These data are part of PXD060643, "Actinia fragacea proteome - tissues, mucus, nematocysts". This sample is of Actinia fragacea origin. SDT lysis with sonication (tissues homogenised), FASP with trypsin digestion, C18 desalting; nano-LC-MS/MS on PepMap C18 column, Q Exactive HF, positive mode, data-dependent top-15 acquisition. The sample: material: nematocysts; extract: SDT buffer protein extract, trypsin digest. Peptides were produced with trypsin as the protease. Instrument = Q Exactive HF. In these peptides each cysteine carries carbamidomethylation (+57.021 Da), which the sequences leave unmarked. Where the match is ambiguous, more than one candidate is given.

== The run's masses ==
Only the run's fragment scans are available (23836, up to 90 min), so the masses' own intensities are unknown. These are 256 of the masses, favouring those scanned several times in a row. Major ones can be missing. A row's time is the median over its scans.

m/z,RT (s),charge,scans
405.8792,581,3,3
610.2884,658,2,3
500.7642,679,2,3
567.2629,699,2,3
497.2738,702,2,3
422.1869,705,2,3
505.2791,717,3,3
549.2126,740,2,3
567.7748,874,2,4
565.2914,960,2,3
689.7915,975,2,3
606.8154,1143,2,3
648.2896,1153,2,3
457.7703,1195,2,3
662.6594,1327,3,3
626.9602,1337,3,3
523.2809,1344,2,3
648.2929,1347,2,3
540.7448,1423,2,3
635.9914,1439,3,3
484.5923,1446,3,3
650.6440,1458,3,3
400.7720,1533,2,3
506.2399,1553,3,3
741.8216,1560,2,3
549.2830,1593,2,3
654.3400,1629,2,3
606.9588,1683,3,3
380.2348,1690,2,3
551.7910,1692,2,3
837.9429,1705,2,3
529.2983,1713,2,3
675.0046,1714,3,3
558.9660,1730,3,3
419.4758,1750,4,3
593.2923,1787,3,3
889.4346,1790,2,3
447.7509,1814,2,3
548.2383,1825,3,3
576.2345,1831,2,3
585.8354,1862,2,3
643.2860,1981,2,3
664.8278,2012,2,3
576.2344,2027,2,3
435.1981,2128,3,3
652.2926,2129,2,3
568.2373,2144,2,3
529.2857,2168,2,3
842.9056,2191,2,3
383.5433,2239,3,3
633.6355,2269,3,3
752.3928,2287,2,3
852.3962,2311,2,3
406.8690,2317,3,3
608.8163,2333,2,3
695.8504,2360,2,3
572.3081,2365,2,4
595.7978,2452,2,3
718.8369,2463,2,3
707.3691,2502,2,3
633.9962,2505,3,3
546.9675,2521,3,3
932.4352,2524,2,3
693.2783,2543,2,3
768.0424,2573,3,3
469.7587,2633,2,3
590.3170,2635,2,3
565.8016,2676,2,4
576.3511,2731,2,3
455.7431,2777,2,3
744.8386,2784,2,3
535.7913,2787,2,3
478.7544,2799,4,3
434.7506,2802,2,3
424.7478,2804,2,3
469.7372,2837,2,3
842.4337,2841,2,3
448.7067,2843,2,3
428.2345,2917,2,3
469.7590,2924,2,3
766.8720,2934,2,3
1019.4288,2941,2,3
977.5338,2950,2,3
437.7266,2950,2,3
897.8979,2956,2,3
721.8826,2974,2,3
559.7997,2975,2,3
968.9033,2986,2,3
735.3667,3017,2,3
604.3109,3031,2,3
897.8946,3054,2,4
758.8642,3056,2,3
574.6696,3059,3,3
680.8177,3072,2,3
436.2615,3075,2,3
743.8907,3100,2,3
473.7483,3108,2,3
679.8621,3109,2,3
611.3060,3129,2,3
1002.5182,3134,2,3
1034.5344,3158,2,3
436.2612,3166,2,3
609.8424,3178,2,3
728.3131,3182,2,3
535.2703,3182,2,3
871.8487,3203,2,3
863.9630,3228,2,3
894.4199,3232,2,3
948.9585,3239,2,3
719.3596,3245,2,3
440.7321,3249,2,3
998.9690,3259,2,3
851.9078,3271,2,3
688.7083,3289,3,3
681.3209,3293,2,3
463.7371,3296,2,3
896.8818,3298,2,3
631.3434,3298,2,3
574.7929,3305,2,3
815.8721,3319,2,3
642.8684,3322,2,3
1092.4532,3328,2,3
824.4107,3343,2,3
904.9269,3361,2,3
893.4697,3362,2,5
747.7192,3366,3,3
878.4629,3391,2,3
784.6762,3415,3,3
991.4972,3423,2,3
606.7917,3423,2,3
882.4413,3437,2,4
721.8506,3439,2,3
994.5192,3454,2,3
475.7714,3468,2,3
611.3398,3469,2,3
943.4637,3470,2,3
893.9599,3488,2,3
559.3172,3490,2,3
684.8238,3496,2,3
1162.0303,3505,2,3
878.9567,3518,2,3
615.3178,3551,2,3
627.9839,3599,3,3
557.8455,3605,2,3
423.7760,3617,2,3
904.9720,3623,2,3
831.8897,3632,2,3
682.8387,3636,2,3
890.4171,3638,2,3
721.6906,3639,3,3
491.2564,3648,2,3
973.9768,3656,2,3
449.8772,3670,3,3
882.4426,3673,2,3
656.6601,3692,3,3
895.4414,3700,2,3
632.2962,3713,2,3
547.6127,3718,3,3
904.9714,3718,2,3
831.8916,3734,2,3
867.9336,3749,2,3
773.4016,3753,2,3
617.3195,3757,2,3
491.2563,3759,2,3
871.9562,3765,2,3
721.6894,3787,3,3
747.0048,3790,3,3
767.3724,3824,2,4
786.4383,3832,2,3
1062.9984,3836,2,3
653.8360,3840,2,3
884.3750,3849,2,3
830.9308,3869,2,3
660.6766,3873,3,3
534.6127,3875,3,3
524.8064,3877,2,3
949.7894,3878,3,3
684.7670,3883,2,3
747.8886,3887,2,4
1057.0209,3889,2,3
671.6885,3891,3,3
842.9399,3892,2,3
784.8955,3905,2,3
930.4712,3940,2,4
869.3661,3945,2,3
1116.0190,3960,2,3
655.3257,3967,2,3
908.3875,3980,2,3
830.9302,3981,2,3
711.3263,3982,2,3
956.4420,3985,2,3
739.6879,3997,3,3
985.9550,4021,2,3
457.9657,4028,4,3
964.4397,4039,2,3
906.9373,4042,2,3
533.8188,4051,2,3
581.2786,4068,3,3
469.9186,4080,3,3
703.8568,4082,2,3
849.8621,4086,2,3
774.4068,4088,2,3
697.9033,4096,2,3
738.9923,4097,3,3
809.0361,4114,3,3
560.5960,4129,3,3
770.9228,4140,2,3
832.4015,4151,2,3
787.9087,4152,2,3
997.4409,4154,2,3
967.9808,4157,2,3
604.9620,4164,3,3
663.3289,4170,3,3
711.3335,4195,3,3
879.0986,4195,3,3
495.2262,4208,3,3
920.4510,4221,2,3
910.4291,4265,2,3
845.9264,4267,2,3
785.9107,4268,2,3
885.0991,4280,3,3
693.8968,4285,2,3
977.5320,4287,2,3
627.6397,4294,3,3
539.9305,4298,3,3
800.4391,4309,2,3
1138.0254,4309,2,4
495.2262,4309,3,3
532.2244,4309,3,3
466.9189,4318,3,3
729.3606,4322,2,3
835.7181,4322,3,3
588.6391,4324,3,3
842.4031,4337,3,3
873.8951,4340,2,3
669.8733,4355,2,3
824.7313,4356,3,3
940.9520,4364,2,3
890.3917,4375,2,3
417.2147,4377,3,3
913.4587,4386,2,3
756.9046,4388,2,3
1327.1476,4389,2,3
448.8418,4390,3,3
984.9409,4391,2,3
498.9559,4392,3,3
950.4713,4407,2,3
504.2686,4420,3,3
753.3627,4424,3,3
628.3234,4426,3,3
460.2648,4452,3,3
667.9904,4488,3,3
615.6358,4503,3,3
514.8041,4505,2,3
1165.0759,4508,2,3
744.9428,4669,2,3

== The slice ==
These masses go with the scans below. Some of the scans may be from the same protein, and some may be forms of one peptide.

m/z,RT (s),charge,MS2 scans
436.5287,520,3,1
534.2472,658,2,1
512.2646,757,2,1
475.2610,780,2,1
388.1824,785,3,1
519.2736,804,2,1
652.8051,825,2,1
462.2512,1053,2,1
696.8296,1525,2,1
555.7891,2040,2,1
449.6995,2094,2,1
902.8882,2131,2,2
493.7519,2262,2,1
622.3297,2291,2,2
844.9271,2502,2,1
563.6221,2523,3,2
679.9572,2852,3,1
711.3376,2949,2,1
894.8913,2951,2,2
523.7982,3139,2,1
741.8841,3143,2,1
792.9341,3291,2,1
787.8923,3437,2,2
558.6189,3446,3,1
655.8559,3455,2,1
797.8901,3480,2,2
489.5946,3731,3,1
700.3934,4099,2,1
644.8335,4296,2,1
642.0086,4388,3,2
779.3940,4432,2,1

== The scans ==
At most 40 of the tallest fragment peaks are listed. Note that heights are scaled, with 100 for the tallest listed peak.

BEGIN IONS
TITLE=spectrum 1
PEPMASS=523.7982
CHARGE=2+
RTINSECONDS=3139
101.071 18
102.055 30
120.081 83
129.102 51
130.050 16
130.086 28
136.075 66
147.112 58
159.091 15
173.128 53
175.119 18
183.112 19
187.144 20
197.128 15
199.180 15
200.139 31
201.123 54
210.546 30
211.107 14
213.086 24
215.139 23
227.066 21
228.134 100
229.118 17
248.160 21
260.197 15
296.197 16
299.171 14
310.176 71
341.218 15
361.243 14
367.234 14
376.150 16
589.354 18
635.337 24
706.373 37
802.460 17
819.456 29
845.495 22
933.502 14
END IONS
Proposed sequence: INIAIPDYK [very high, 99%]
Fragment assignments: 147.112 -> y1 | 310.176 -> y2 | 635.337 -> y5 | 706.373 -> y6 | 819.456 -> y7 | 933.502 -> y8 | 228.134 -> b2 | 341.218 -> b3 | 129.102 -> y1-H2O | 130.086 -> y1-NH3 | 211.107 -> b2-NH3 | 200.139 -> a2 | 213.086 -> int. PD | 299.171 -> int. NIA | 376.150 -> int. PDY | 136.075 -> immonium Y

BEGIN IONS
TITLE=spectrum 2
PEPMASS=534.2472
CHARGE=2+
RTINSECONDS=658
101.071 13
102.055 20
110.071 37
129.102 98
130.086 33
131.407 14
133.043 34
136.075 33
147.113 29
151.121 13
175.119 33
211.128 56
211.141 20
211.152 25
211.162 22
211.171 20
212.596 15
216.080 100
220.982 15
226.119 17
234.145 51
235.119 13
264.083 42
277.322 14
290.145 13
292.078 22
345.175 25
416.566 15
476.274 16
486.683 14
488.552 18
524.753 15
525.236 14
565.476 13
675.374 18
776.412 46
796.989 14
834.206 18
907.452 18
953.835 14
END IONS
Proposed sequence: CMGDKIESK [very high, 99%]
Fragment assignments: 147.113 -> y1 | 234.145 -> y2 | 476.274 -> y4 | 776.412 -> y7 | 907.452 -> y8 | 292.078 -> b2 | 129.102 -> y1-H2O | 130.086 -> y1-NH3 | 345.175 -> y3-H2O | 133.043 -> a1 | 264.083 -> a2 | 525.236 -> precursor-H2O++ | 102.055 -> immonium E

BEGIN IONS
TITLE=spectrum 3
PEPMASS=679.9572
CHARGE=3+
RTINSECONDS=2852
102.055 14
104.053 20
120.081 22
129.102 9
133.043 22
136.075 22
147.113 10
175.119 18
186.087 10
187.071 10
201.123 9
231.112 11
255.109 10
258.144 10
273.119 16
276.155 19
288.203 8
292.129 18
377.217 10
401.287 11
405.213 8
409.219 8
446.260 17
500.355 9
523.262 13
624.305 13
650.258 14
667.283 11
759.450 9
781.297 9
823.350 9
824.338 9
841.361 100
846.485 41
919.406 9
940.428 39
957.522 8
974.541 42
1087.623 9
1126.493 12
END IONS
Proposed sequence: none found

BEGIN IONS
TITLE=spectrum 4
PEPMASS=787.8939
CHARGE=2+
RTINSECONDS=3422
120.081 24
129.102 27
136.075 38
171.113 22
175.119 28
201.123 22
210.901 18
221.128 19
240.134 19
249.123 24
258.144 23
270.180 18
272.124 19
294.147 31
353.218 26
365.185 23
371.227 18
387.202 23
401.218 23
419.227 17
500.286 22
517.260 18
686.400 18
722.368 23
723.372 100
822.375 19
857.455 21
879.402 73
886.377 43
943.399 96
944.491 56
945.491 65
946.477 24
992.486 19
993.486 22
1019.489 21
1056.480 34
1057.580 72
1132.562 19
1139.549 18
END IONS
Proposed sequence: IGVTFIGPCTYAM[Oxidation]K selected as M+1 [very high, 99%]
Fragment assignments: 294.147 -> y2 | 365.185 -> y3 | 886.377 -> y7 | 943.399 -> y8 | 1056.480 -> y9 | 171.113 -> b2 | 270.180 -> b3 | 371.227 -> b4 | 945.491 -> b9 | 129.102 -> y1-H2O | 822.375 -> y7-CH4SO | 879.402 -> y8-CH4SO | 992.486 -> y9-CH4SO | 1139.549 -> y10-CH4SO | 353.218 -> b4-H2O | 500.286 -> b5-H2O | 240.134 -> int. GVT-H2O | 258.144 -> int. GVT | 419.227 -> int. TFIG | 120.081 -> immonium F | 136.075 -> immonium Y | 993.486 -> y9-CH4SO 13C

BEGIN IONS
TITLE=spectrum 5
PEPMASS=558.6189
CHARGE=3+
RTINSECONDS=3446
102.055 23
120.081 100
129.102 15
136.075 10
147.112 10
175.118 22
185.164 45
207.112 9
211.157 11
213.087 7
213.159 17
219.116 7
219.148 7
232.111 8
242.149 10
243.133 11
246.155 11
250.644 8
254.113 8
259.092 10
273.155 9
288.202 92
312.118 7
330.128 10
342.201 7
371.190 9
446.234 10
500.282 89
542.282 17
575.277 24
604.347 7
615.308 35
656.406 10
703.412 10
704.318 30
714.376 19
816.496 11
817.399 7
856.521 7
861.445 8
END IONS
Proposed sequence: VIEEAPSSFVDPDLR [very high, 99%]
Fragment assignments: 175.118 -> y1 | 288.202 -> y2 | 500.282 -> y4 | 250.644 -> y4++ | 615.308 -> y5 | 714.376 -> y6 | 861.445 -> y7 | 213.159 -> b2 | 342.201 -> b3 | 542.282 -> b5 | 185.164 -> a2 | 213.087 -> int. DP | 243.133 -> int. IE | 259.092 -> int. EE | 312.118 -> int. EEA-H2O | 330.128 -> int. EEA | 102.055 -> immonium E | 120.081 -> immonium F

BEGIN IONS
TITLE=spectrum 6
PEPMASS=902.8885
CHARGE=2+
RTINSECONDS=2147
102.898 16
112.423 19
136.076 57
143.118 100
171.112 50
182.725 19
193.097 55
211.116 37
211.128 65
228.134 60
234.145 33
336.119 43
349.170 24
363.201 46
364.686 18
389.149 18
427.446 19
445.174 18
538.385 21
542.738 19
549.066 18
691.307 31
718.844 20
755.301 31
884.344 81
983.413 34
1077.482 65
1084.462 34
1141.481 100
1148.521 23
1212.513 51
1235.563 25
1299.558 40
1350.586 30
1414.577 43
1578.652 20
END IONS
Proposed sequence: AVGYDSAGTVECM[Oxidation]VDSK [very high, 99%]
Fragment assignments: 234.145 -> y2 | 349.170 -> y3 | 755.301 -> y6 | 884.344 -> y7 | 983.413 -> y8 | 1084.462 -> y9 | 542.738 -> y9++ | 1141.481 -> y10 | 1212.513 -> y11 | 1299.558 -> y12 | 1414.577 -> y13 | 171.112 -> b2 | 228.134 -> b3 | 691.307 -> y6-CH4SO | 1077.482 -> y10-CH4SO | 1148.521 -> y11-CH4SO | 1350.586 -> y13-CH4SO | 143.118 -> a2 | 336.119 -> int. GYD | 389.149 -> int. VEC | 136.076 -> immonium Y

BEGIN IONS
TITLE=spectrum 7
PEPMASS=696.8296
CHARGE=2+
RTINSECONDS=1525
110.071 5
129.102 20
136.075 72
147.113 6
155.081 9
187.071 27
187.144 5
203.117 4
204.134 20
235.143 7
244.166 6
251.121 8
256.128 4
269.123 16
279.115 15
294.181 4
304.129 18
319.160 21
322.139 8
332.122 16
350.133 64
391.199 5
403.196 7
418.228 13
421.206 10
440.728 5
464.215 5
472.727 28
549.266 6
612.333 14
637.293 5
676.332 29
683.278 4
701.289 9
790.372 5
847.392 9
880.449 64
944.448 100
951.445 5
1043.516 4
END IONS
Proposed sequence: EGYVPGNPSTM[Oxidation]PK [very high, 99%]
Fragment assignments: 147.113 -> y1 | 244.166 -> y2 | 391.199 -> y3 | 676.332 -> y6 | 790.372 -> y7 | 847.392 -> y8 | 944.448 -> y9 | 472.727 -> y9++ | 1043.516 -> y10 | 187.071 -> b2 | 350.133 -> b3 | 129.102 -> y1-H2O | 612.333 -> y6-CH4SO | 880.449 -> y9-CH4SO | 440.728 -> y9-CH4SO++ | 464.215 -> y9-NH3++ | 332.122 -> b3-H2O | 322.139 -> a3 | 155.081 -> int. PG | 269.123 -> int. PGN | 136.075 -> immonium Y

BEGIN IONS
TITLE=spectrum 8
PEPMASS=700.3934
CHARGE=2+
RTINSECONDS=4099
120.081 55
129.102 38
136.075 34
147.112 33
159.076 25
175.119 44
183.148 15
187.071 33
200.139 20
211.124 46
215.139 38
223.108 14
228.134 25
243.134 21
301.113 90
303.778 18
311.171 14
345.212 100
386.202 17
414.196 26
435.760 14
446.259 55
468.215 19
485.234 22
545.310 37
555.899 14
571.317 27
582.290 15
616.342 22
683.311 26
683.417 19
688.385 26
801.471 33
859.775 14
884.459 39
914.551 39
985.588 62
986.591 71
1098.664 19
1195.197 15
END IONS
Proposed sequence: DANIALLELTPTK selected as M+1 [very high, 99%]
Fragment assignments: 147.112 -> y1 | 345.212 -> y3 | 446.259 -> y4 | 688.385 -> y6 | 801.471 -> y7 | 914.551 -> y8 | 985.588 -> y9 | 1098.664 -> y10 | 187.071 -> b2 | 301.113 -> b3 | 414.196 -> b4 | 485.234 -> b5 | 129.102 -> y1-H2O | 159.076 -> a2 | 386.202 -> a4 | 200.139 -> int. NI-CO | 215.139 -> int. LT | 228.134 -> int. NI | 243.134 -> int. LE | 986.591 -> y9 13C

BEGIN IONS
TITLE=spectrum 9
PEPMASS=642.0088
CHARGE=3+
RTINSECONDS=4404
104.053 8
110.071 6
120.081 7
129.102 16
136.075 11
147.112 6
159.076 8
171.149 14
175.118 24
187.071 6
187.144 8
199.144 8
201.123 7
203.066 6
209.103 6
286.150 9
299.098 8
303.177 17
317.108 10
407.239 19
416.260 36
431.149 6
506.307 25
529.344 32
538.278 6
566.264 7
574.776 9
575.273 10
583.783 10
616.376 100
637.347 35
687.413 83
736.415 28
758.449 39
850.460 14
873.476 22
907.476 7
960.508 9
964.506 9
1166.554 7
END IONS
Proposed sequence: VVAHVMVNGGSDAASLLQR [very high, 99%]
Fragment assignments: 175.118 -> y1 | 303.177 -> y2 | 416.260 -> y3 | 529.344 -> y4 | 616.376 -> y5 | 687.413 -> y6 | 758.449 -> y7 | 873.476 -> y8 | 960.508 -> y9 | 199.144 -> b2 | 407.239 -> b4 | 506.307 -> b5 | 637.347 -> b6 | 736.415 -> b7 | 850.460 -> b8 | 907.476 -> b9 | 964.506 -> b10 | 1166.554 -> b12 | 583.783 -> b12++ | 286.150 -> y2-NH3 | 574.776 -> b12-H2O++ | 575.273 -> b12-NH3++ | 171.149 -> a2 | 159.076 -> int. AS | 187.071 -> int. DA | 201.123 -> int. SL | 203.066 -> int. SD | 209.103 -> int. AH | 317.108 -> int. GGSD | 104.053 -> immonium M | 110.071 -> immonium H

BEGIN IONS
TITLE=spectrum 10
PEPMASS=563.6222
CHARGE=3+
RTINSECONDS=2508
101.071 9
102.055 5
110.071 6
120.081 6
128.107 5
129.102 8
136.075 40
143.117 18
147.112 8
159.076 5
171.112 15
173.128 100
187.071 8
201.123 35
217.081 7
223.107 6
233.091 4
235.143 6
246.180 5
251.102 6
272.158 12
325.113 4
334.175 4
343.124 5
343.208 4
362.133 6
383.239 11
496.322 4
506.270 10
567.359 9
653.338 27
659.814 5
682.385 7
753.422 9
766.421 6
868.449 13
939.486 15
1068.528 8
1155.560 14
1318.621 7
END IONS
Proposed sequence: TVAVYSEADADALHVK [very high, 99%]
Fragment assignments: 147.112 -> y1 | 246.180 -> y2 | 383.239 -> y3 | 496.322 -> y4 | 567.359 -> y5 | 682.385 -> y6 | 753.422 -> y7 | 868.449 -> y8 | 939.486 -> y9 | 1068.528 -> y10 | 1155.560 -> y11 | 1318.621 -> y12 | 659.814 -> y12++ | 201.123 -> b2 | 272.158 -> b3 | 129.102 -> y1-H2O | 173.128 -> a2 | 143.117 -> int. VA-CO | 159.076 -> int. AD-CO | 171.112 -> int. VA | 187.071 -> int. AD | 217.081 -> int. SE | 223.107 -> int. YS-CO | 233.091 -> int. YS-H2O | 251.102 -> int. YS | 334.175 -> int. AVY | 102.055 -> immonium E | 110.071 -> immonium H | 136.075 -> immonium Y

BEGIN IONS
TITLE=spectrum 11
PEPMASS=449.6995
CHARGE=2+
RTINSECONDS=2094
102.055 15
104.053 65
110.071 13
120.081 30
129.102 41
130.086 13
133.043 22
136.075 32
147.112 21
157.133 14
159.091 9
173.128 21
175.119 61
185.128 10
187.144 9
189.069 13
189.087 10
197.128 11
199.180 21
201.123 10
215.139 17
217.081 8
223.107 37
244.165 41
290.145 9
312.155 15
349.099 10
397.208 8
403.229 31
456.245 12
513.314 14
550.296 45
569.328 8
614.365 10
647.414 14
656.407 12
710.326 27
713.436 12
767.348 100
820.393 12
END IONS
Proposed sequence: MGCFLDR [very high, 99%]
Fragment assignments: 175.119 -> y1 | 290.145 -> y2 | 403.229 -> y3 | 550.296 -> y4 | 710.326 -> y5 | 767.348 -> y6 | 189.069 -> b2 | 349.099 -> b3 | 104.053 -> immonium M | 120.081 -> immonium F | 133.043 -> immonium C(cam)

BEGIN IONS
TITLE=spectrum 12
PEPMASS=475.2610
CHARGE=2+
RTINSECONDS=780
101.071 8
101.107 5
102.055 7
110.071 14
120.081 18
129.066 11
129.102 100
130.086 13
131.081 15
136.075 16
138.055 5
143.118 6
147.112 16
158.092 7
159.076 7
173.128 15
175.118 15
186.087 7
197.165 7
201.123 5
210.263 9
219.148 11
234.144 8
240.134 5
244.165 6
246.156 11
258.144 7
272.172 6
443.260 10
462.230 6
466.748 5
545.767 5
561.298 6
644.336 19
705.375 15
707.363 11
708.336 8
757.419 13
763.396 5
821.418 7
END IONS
Proposed sequence: KLM[Oxidation]VSEAR [high, 90%]
Fragment assignments: 175.118 -> y1 | 246.156 -> y2 | 462.230 -> y4 | 561.298 -> y5 | 708.336 -> y6 | 821.418 -> y7 | 158.092 -> y1-NH3 | 644.336 -> y6-CH4SO | 757.419 -> y7-CH4SO | 101.107 -> a1 | 443.260 -> precursor-CH4SO++ | 466.748 -> precursor-NH3++ | 102.055 -> immonium E

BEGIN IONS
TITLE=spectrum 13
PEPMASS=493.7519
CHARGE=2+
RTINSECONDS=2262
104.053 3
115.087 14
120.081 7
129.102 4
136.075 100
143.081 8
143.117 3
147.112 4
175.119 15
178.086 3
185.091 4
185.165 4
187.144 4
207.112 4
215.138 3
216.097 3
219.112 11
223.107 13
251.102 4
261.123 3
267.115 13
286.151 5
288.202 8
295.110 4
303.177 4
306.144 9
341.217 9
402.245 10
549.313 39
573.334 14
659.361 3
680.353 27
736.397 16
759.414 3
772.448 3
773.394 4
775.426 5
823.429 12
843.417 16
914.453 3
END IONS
Proposed sequence: AAYMFVQR selected as M+1 [very high, 99%]
Fragment assignments: 175.119 -> y1 | 303.177 -> y2 | 402.245 -> y3 | 549.313 -> y4 | 680.353 -> y5 | 843.417 -> y6 | 914.453 -> y7 | 143.081 -> b2 | 306.144 -> b3 | 286.151 -> y2-NH3 | 115.087 -> a2 | 267.115 -> int. YM-CO | 295.110 -> int. YM | 104.053 -> immonium M | 120.081 -> immonium F | 136.075 -> immonium Y

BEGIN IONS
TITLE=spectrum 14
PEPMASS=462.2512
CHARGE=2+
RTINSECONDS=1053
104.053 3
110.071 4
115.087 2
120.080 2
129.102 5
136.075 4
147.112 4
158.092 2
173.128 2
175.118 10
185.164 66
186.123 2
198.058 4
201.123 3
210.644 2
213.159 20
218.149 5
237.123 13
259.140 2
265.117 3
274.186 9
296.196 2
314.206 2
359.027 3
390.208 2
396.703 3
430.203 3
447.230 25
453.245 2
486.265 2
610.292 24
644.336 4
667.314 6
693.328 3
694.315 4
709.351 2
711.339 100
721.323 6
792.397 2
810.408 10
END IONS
Proposed sequence: LVTYGNTR [very high, 99%]
Fragment assignments: 175.118 -> y1 | 390.208 -> y3 | 447.230 -> y4 | 610.292 -> y5 | 711.339 -> y6 | 810.408 -> y7 | 213.159 -> b2 | 314.206 -> b3 | 158.092 -> y1-NH3 | 259.140 -> y2-NH3 | 430.203 -> y4-NH3 | 693.328 -> y6-H2O | 694.315 -> y6-NH3 | 792.397 -> y7-H2O | 396.703 -> y7-H2O++ | 296.196 -> b3-H2O | 185.164 -> a2 | 453.245 -> precursor-H2O++ | 173.128 -> int. VT-CO | 201.123 -> int. VT | 237.123 -> int. TY-CO | 265.117 -> int. TY | 136.075 -> immonium Y

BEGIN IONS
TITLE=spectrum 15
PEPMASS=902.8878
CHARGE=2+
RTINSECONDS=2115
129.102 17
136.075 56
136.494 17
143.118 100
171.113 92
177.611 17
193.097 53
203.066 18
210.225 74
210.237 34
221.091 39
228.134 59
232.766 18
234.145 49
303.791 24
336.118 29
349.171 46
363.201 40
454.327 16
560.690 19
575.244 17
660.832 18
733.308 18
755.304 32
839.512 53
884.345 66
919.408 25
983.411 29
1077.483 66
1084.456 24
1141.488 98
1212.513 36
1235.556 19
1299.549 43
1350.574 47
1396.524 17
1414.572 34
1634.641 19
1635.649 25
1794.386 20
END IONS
Same precursor as scan 6. The peaks in common include that scan's y6, y7, y8, y9, y10, y11, y12 and y13.
Proposed sequence: AVGYDSAGTVECM[Oxidation]VDSK [very high, 99%]
Fragment assignments: 234.145 -> y2 | 349.171 -> y3 | 755.304 -> y6 | 884.345 -> y7 | 983.411 -> y8 | 1084.456 -> y9 | 1141.488 -> y10 | 1212.513 -> y11 | 1299.549 -> y12 | 1414.572 -> y13 | 1634.641 -> y15 | 171.113 -> b2 | 228.134 -> b3 | 129.102 -> y1-H2O | 1077.483 -> y10-CH4SO | 1235.556 -> y12-CH4SO | 1350.574 -> y13-CH4SO | 575.244 -> b6-H2O | 143.118 -> a2 | 193.097 -> int. GY-CO | 203.066 -> int. DS | 221.091 -> int. GY | 336.118 -> int. GYD | 136.075 -> immonium Y | 1635.649 -> y15 13C

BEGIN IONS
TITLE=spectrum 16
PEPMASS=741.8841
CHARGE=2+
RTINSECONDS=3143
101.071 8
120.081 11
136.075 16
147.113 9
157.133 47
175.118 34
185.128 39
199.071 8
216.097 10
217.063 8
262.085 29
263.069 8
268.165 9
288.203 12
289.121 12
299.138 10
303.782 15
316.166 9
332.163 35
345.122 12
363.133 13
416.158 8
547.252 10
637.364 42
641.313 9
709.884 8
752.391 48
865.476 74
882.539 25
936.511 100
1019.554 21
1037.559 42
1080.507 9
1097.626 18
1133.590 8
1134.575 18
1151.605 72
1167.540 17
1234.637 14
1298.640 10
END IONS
Proposed sequence: AIM[Oxidation]NTALDSYVIR [very high, 99%]
Fragment assignments: 175.118 -> y1 | 288.203 -> y2 | 637.364 -> y5 | 752.391 -> y6 | 865.476 -> y7 | 936.511 -> y8 | 1037.559 -> y9 | 1151.605 -> y10 | 1298.640 -> y11 | 185.128 -> b2 | 332.163 -> b3 | 547.252 -> b5 | 1019.554 -> y9-H2O | 1133.590 -> y10-H2O | 1134.575 -> y10-NH3 | 1234.637 -> y11-CH4SO | 641.313 -> y11-NH3++ | 268.165 -> b3-CH4SO | 157.133 -> a2 | 709.884 -> precursor-CH4SO++ | 216.097 -> int. NT | 262.085 -> int. M[Oxidation]N | 345.122 -> int. M[Oxidation]NT-H2O | 363.133 -> int. M[Oxidation]NT | 136.075 -> immonium Y

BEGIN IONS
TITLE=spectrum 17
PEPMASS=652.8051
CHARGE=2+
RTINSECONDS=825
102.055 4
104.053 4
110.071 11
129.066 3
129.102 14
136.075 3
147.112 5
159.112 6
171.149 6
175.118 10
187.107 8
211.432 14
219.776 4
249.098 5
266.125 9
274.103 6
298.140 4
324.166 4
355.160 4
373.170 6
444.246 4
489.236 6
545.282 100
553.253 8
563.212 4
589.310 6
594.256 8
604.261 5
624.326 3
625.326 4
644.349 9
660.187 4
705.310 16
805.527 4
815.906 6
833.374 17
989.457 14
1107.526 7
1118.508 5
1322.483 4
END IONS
Proposed sequence: VSEGVQTDGEQR [very high, 99%]
Fragment assignments: 175.118 -> y1 | 489.236 -> y4 | 604.261 -> y5 | 705.310 -> y6 | 833.374 -> y7 | 989.457 -> y9 | 1118.508 -> y10 | 187.107 -> b2 | 373.170 -> b4 | 298.140 -> b3-H2O | 355.160 -> b4-H2O | 159.112 -> a2 | 274.103 -> int. SEG | 102.055 -> immonium E

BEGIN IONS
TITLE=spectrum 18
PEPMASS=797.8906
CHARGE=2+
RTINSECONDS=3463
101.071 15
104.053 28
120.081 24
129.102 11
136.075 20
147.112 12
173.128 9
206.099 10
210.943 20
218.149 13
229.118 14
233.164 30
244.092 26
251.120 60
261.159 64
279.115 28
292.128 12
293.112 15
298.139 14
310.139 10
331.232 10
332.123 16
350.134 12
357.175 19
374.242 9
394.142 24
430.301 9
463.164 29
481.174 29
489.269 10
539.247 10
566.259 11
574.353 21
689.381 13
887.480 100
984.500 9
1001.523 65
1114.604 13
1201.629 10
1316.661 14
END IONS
Proposed sequence: unidentified

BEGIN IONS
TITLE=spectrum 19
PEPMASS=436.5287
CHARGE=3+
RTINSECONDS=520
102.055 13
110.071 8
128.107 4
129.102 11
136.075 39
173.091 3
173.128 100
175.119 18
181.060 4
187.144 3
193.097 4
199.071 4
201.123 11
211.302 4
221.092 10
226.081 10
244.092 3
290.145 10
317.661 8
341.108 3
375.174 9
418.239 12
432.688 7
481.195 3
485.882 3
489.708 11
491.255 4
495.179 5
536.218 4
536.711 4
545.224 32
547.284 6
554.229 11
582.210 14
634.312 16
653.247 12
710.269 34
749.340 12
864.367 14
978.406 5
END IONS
Proposed sequence: SLENDDSEKDR [very high, 99%]
Fragment assignments: 175.119 -> y1 | 290.145 -> y2 | 418.239 -> y3 | 547.284 -> y4 | 634.312 -> y5 | 317.661 -> y5++ | 749.340 -> y6 | 375.174 -> y6++ | 864.367 -> y7 | 432.688 -> y7++ | 978.406 -> y8 | 489.708 -> y8++ | 554.229 -> y9++ | 201.123 -> b2 | 481.195 -> y8-NH3++ | 545.224 -> y9-H2O++ | 173.128 -> a2 | 226.081 -> int. EN-H2O | 244.092 -> int. EN | 102.055 -> immonium E

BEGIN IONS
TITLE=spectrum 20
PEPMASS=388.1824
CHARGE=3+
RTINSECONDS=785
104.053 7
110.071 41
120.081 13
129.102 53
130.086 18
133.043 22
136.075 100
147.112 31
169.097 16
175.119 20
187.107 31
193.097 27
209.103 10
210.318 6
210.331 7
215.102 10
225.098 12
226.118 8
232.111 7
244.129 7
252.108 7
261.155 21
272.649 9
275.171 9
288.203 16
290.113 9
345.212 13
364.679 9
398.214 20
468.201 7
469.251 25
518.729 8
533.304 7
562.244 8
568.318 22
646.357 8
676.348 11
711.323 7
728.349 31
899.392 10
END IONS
Proposed sequence: VDGYCVAHNK [very high, 99%]
Fragment assignments: 147.112 -> y1 | 261.155 -> y2 | 398.214 -> y3 | 469.251 -> y4 | 568.318 -> y5 | 728.349 -> y6 | 364.679 -> y6++ | 215.102 -> b2 | 129.102 -> y1-H2O | 130.086 -> y1-NH3 | 711.323 -> y6-NH3 | 187.107 -> a2 | 244.129 -> a3 | 209.103 -> int. AH | 252.108 -> int. HN | 468.201 -> int. CVAH | 110.071 -> immonium H | 133.043 -> immonium C(cam) | 136.075 -> immonium Y

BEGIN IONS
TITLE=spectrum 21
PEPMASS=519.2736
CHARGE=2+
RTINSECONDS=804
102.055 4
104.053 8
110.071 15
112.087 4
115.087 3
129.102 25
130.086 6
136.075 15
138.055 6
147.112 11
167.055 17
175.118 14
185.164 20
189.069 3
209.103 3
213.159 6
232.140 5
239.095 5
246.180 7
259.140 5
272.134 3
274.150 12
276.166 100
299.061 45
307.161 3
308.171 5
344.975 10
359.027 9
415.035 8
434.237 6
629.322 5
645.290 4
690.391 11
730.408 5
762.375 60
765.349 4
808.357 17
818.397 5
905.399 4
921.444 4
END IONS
Proposed sequence: VIYDRDTR [very high, 98%]
Fragment assignments: 175.118 -> y1 | 276.166 -> y2 | 274.150 -> y4++ | 213.159 -> b2 | 762.375 -> b6 | 259.140 -> y2-NH3 | 645.290 -> y5-NH3 | 808.357 -> y6-NH3 | 921.444 -> y7-NH3 | 185.164 -> a2 | 272.134 -> int. DR | 112.087 -> immonium R-NH3 | 136.075 -> immonium Y

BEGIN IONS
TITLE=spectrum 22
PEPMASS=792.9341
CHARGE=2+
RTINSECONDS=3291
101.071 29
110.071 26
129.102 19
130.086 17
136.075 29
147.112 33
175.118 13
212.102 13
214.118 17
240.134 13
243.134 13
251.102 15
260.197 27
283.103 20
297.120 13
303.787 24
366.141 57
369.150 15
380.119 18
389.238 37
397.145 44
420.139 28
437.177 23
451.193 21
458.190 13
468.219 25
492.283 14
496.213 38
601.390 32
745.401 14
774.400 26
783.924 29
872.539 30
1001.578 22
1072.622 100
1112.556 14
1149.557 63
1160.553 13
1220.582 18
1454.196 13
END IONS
Proposed sequence: QGNNVAEGTILVEIK [very high, 99%]
Fragment assignments: 147.112 -> y1 | 260.197 -> y2 | 389.238 -> y3 | 601.390 -> y5 | 872.539 -> y8 | 1001.578 -> y9 | 1072.622 -> y10 | 129.102 -> y1-H2O | 130.086 -> y1-NH3 | 283.103 -> b3-NH3 | 397.145 -> b4-NH3 | 496.213 -> b5-NH3 | 101.071 -> a1 | 783.924 -> precursor-H2O++ | 214.118 -> int. NV | 243.134 -> int. EI

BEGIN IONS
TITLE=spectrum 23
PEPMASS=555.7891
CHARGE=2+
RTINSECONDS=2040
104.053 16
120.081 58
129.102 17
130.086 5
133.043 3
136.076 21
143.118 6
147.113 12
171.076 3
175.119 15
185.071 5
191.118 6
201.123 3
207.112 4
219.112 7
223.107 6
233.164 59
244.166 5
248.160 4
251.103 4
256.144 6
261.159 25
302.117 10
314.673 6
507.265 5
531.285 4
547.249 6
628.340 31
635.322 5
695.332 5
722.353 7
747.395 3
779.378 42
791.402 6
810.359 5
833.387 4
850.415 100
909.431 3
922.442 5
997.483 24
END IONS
Proposed sequence: IFAGSQNFAR [very high, 99%]
Fragment assignments: 175.119 -> y1 | 507.265 -> y4 | 635.322 -> y5 | 722.353 -> y6 | 779.378 -> y7 | 850.415 -> y8 | 997.483 -> y9 | 261.159 -> b2 | 833.387 -> y8-NH3 | 233.164 -> a2 | 191.118 -> int. FA-CO | 219.112 -> int. FA | 120.081 -> immonium F

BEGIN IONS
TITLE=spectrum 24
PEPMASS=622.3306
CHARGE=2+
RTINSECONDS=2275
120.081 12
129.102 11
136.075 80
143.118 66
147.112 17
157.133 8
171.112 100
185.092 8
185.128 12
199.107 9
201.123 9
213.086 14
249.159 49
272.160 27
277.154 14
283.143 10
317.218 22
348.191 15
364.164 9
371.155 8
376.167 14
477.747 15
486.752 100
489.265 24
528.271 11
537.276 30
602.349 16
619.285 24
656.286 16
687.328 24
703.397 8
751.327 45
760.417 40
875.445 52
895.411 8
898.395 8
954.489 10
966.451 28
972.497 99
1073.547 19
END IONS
Proposed sequence: AVTPDGTLGDGLK [very high, 99%]
Fragment assignments: 147.112 -> y1 | 317.218 -> y3 | 489.265 -> y5 | 602.349 -> y6 | 703.397 -> y7 | 760.417 -> y8 | 875.445 -> y9 | 972.497 -> y10 | 486.752 -> y10++ | 1073.547 -> y11 | 537.276 -> y11++ | 171.112 -> b2 | 272.160 -> b3 | 129.102 -> y1-H2O | 954.489 -> y10-H2O | 477.747 -> y10-H2O++ | 528.271 -> y11-H2O++ | 966.451 -> b11-H2O | 143.118 -> a2 | 185.092 -> int. PD-CO | 199.107 -> int. TP | 201.123 -> int. VT | 213.086 -> int. PD | 371.155 -> int. TPDG

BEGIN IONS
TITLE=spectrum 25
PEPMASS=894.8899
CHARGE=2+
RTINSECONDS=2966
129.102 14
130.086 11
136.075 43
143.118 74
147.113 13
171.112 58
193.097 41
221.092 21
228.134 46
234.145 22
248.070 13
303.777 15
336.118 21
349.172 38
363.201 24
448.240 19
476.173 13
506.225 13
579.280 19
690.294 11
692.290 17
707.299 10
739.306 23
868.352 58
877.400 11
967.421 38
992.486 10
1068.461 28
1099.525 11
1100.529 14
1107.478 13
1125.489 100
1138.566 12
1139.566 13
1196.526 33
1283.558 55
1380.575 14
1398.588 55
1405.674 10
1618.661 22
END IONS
Against scan 15, the neutral mass is about 16.00 Da lighter. The peaks in common include that scan's b2, b3, y2 and y3. Moved by the same mass: that scan's y6 to 739.306, y7 to 868.352, y8 to 967.421, y9 to 1068.461, y10 to 1125.489.
Proposed sequence: AVGYDSAGTVECMVDSK [very high, 99%]
Fragment assignments: 147.113 -> y1 | 234.145 -> y2 | 349.172 -> y3 | 448.240 -> y4 | 579.280 -> y5 | 739.306 -> y6 | 868.352 -> y7 | 967.421 -> y8 | 1068.461 -> y9 | 1125.489 -> y10 | 1196.526 -> y11 | 1283.558 -> y12 | 1398.588 -> y13 | 1618.661 -> y15 | 171.112 -> b2 | 228.134 -> b3 | 506.225 -> b5 | 129.102 -> y1-H2O | 130.086 -> y1-NH3 | 1107.478 -> y10-H2O | 1380.575 -> y13-H2O | 143.118 -> a2 | 193.097 -> int. GY-CO | 221.092 -> int. GY | 336.118 -> int. GYD | 136.075 -> immonium Y

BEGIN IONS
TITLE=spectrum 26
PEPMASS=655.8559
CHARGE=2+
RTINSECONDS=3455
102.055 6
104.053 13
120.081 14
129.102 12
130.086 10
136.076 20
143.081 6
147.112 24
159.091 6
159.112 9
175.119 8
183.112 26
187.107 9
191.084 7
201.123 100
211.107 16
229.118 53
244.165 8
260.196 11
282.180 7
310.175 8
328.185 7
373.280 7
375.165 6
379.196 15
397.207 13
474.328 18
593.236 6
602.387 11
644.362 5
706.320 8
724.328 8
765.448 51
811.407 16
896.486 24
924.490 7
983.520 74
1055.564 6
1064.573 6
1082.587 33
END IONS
Proposed sequence: EVVSMYQTLIK [very high, 99%]
Fragment assignments: 147.112 -> y1 | 260.196 -> y2 | 373.280 -> y3 | 474.328 -> y4 | 602.387 -> y5 | 765.448 -> y6 | 896.486 -> y7 | 983.520 -> y8 | 1082.587 -> y9 | 229.118 -> b2 | 328.185 -> b3 | 129.102 -> y1-H2O | 130.086 -> y1-NH3 | 1064.573 -> y9-H2O | 211.107 -> b2-H2O | 310.175 -> b3-H2O | 397.207 -> b4-H2O | 102.055 -> a1 | 201.123 -> a2 | 159.112 -> int. VS-CO | 187.107 -> int. VS | 104.053 -> immonium M | 136.076 -> immonium Y

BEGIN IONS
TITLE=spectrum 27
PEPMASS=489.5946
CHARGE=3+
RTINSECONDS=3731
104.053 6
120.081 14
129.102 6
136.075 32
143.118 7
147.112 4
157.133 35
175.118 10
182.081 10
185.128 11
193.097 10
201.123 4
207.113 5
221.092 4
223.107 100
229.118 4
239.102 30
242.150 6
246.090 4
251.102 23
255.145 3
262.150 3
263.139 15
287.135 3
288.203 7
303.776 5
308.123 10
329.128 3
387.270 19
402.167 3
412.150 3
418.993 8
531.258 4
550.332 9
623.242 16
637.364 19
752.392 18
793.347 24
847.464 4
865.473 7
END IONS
Relative to scan 16, the neutral mass is about 15.99 Da lighter. Shared peaks include that scan's b2, y1, y2, y5, y6 and y7. Moved by the same mass: scan 16's b5 to 531.258.
Proposed sequence: AIMNTALDSYVIR [very high, 99%]
Fragment assignments: 175.118 -> y1 | 288.203 -> y2 | 387.270 -> y3 | 550.332 -> y4 | 637.364 -> y5 | 752.392 -> y6 | 865.473 -> y7 | 185.128 -> b2 | 531.258 -> b5 | 847.464 -> y7-H2O | 157.133 -> a2 | 287.135 -> int. NTA | 104.053 -> immonium M | 136.075 -> immonium Y

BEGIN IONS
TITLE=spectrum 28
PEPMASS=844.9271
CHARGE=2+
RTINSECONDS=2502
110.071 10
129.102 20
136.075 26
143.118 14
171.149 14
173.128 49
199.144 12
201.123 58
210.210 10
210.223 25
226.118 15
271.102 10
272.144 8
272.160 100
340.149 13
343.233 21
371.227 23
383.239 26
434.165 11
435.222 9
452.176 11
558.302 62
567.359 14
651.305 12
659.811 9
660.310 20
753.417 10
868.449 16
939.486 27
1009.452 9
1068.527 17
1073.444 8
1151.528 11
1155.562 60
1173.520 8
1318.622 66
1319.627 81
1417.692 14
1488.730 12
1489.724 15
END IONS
Same neutral mass as scan 10, in a different charge state and at about the same time. The peaks in common include scan 10's y5, y7, y8, y9, y10, y11, y12 and y12++.
Proposed sequence: TVAVYSEADADALHVK [very high, 99%]
Fragment assignments: 383.239 -> y3 | 567.359 -> y5 | 753.417 -> y7 | 868.449 -> y8 | 939.486 -> y9 | 1068.527 -> y10 | 1155.562 -> y11 | 1318.622 -> y12 | 659.811 -> y12++ | 1417.692 -> y13 | 1488.730 -> y14 | 201.123 -> b2 | 272.160 -> b3 | 371.227 -> b4 | 129.102 -> y1-H2O | 651.305 -> y12-NH3++ | 173.128 -> a2 | 343.233 -> a4 | 110.071 -> immonium H | 136.075 -> immonium Y | 1319.627 -> y12 13C | 1489.724 -> y14 13C

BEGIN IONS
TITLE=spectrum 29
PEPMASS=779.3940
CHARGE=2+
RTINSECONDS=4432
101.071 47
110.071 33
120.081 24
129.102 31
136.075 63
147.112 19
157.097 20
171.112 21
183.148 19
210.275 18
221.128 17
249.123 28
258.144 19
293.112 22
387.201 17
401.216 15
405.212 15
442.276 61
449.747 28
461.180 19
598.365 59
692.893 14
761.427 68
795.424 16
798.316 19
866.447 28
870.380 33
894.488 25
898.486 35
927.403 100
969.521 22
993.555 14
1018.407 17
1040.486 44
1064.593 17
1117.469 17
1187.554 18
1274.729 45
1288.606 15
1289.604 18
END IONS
Proposed sequence: IGVTFIGPCTYAMK [very high, 99%]
Fragment assignments: 147.112 -> y1 | 870.380 -> y7 | 927.403 -> y8 | 1040.486 -> y9 | 1187.554 -> y10 | 1288.606 -> y11 | 171.112 -> b2 | 129.102 -> y1-H2O | 258.144 -> int. GVT | 405.212 -> int. GVTF | 120.081 -> immonium F | 136.075 -> immonium Y | 1289.604 -> y11 13C

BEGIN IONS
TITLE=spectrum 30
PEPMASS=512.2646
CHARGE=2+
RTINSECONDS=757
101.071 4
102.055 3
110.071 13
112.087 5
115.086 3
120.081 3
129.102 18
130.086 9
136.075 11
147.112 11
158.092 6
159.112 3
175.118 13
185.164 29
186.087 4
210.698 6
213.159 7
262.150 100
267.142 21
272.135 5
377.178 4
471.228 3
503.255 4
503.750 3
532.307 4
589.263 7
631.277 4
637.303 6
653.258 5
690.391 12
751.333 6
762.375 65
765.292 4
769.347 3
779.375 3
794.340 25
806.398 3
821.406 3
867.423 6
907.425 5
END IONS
Proposed sequence: VIYDRDSR [very high, 99%]
Fragment assignments: 175.118 -> y1 | 262.150 -> y2 | 377.178 -> y3 | 267.142 -> y4++ | 213.159 -> b2 | 762.375 -> b6 | 158.092 -> y1-NH3 | 631.277 -> y5-NH3 | 794.340 -> y6-NH3 | 907.425 -> y7-NH3 | 185.164 -> a2 | 503.255 -> precursor-H2O++ | 503.750 -> precursor-NH3++ | 272.135 -> int. DR | 112.087 -> immonium R-NH3 | 136.075 -> immonium Y

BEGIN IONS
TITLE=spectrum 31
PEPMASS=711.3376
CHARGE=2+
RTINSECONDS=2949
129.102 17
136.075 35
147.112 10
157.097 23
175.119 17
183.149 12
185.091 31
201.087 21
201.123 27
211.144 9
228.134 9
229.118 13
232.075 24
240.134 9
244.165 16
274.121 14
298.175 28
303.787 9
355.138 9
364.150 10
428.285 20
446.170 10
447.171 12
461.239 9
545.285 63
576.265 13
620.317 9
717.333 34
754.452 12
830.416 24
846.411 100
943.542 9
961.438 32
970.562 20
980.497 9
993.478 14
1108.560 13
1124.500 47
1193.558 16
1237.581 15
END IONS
Proposed sequence: SPIYDPETALCR [very high, 99%]
Fragment assignments: 175.119 -> y1 | 620.317 -> y5 | 846.411 -> y7 | 961.438 -> y8 | 1124.500 -> y9 | 1237.581 -> y10 | 185.091 -> b2 | 298.175 -> b3 | 461.239 -> b4 | 576.265 -> b5 | 157.097 -> a2 | 183.149 -> int. PI-CO | 211.144 -> int. PI | 274.121 -> int. LC | 136.075 -> immonium Y

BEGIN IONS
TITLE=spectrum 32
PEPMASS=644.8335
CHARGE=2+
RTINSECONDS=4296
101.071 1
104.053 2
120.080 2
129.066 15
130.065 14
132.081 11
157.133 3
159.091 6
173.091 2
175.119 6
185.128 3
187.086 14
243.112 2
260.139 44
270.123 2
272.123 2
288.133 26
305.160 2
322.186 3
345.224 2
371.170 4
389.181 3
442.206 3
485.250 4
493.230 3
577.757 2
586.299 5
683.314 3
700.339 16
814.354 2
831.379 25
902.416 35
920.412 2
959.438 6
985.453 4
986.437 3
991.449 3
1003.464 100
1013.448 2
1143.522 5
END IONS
Proposed sequence: AIIAEMEADGLR [high, 90%]
Fragment assignments: 175.119 -> y1 | 345.224 -> y3 | 920.412 -> y8 | 991.449 -> y9 | 185.128 -> b2 | 157.133 -> a2 | 104.053 -> immonium M
Likely interfering peptide: TWTAMNTYFR, charge 2, m/z 645.80; its peaks: 288.133 -> b2 | 322.186 -> y2 | 389.181 -> b3 | 485.250 -> y3 | 586.299 -> y4 | 700.339 -> y5 | 831.379 -> y6 | 902.416 -> y7 | 1003.464 -> y8

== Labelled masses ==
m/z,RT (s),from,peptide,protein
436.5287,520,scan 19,SLENDDSEKDR,Tropomyosin-1-like (A0A6P8J928)
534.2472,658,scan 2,CMGDKIESK,"Propionyl-CoA carboxylase alpha chain, mitochondrial (A0A6P8GWY6)"
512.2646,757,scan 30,VIYDRDSR,a variant or close relative of Glycine-rich RNA-binding protein-like isoform X1 (A0A6P8I4P7)
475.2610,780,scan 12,KLM[Oxidation]VSEAR,Glycine-rich RNA-binding protein-like isoform X1 (A0A6P8I4P7)
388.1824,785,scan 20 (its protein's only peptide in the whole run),VDGYCVAHNK,Uncharacterized protein LOC116296511 (A0A6P8HYL2) (rests on one peptide)
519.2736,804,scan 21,VIYDRDTR,Glycine-rich RNA-binding protein-like isoform X1 (A0A6P8I4P7)
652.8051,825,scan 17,VSEGVQTDGEQR,Vacuolar protein sorting-associated protein 13A-like (A0A6P8HV15)
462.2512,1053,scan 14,LVTYGNTR,"Propionyl-CoA carboxylase alpha chain, mitochondrial (A0A6P8GWY6)"
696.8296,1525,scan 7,EGYVPGNPSTM[Oxidation]PK,Basic proline-rich protein-like (A0A6P8IVP7)
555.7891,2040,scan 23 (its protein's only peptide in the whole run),IFAGSQNFAR,Cytosol aminopeptidase (A0A6P8I6X4) (rests on one peptide)
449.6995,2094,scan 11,MGCFLDR,Eukaryotic translation initiation factor 3 subunit E (A0A6P8I350)
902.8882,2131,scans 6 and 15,AVGYDSAGTVECM[Oxidation]VDSK,"Propionyl-CoA carboxylase alpha chain, mitochondrial (A0A6P8GWY6)"
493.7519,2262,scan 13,AAYMFVQR selected as M+1,"Propionyl-CoA carboxylase alpha chain, mitochondrial (A0A6P8GWY6)"
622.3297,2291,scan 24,AVTPDGTLGDGLK,Basic proline-rich protein-like (A0A6P8IVP7)
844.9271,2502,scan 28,TVAVYSEADADALHVK,"Propionyl-CoA carboxylase alpha chain, mitochondrial (A0A6P8GWY6)"
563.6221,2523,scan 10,TVAVYSEADADALHVK,"Propionyl-CoA carboxylase alpha chain, mitochondrial (A0A6P8GWY6)"
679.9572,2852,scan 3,not assigned,-
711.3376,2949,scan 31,SPIYDPETALCR,Vacuolar protein sorting-associated protein 13A-like (A0A6P8HV15)
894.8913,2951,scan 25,AVGYDSAGTVECMVDSK,"Propionyl-CoA carboxylase alpha chain, mitochondrial (A0A6P8GWY6)"
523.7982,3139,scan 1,INIAIPDYK,Vacuolar protein sorting-associated protein 13A-like (A0A6P8HV15)
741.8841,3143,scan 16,AIM[Oxidation]NTALDSYVIR,"Propionyl-CoA carboxylase alpha chain, mitochondrial (A0A6P8GWY6)"
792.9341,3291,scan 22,QGNNVAEGTILVEIK,"Propionyl-CoA carboxylase alpha chain, mitochondrial (A0A6P8GWY6)"
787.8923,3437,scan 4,IGVTFIGPCTYAM[Oxidation]K selected as M+1,"Propionyl-CoA carboxylase alpha chain, mitochondrial (A0A6P8GWY6)"
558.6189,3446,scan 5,VIEEAPSSFVDPDLR,"Propionyl-CoA carboxylase alpha chain, mitochondrial (A0A6P8GWY6)"
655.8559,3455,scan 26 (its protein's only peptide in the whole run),EVVSMYQTLIK,26S proteasome non-ATPase regulatory subunit 8 (A0A6P8I078) (rests on one peptide)
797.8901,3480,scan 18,not assigned,-
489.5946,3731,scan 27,AIMNTALDSYVIR,"Propionyl-CoA carboxylase alpha chain, mitochondrial (A0A6P8GWY6)"
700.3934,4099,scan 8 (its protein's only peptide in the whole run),DANIALLELTPTK selected as M+1,ELKS/Rab6-interacting/CAST family member 1-like (A0A6P8ITP6) (rests on one peptide)
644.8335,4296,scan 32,AIIAEMEADGLR,Tropomyosin-1-like (A0A6P8J928)
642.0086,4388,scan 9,VVAHVMVNGGSDAASLLQR,Basic proline-rich protein-like (A0A6P8IVP7)
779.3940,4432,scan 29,IGVTFIGPCTYAMK,"Propionyl-CoA carboxylase alpha chain, mitochondrial (A0A6P8GWY6)"

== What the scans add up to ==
- Scans 1, 17 and 31: 3 peptides of Vacuolar protein sorting-associated protein 13A-like (LOC116293259, A0A6P8HV15, Actinia tenebrosa). These scans cover residues 1313-1321, 1917-1928 and 2226-2237 of its 4110 residues.
- Scans 2, 4, 5, 6, 10, 13, 14, 15, 16, 22, 25, 27, 28 and 29: 9 peptides of Propionyl-CoA carboxylase alpha chain, mitochondrial (LOC116286391, A0A6P8GWY6, Actinia tenebrosa). These scans cover residues 73-88, 143-165, 283-297, 310-326, 436-443, 448-460, 513-520 and 698-712 of its 718 residues.
- Scans 7, 9 and 24: 3 peptides of Basic proline-rich protein-like (LOC116304569, A0A6P8IVP7, Actinia tenebrosa). These scans cover residues 249-293 of its 302 residues.
- Scans 12, 21 and 30: 3 peptides of Glycine-rich RNA-binding protein-like isoform X1 (LOC116299049, A0A6P8I4P7, Actinia tenebrosa) or of its close relatives.
- Scans 19 and 32: 2 peptides of Tropomyosin-1-like (LOC116307355, A0A6P8J928, Actinia tenebrosa). These scans cover residues 36-47 and 75-85 of its 244 residues.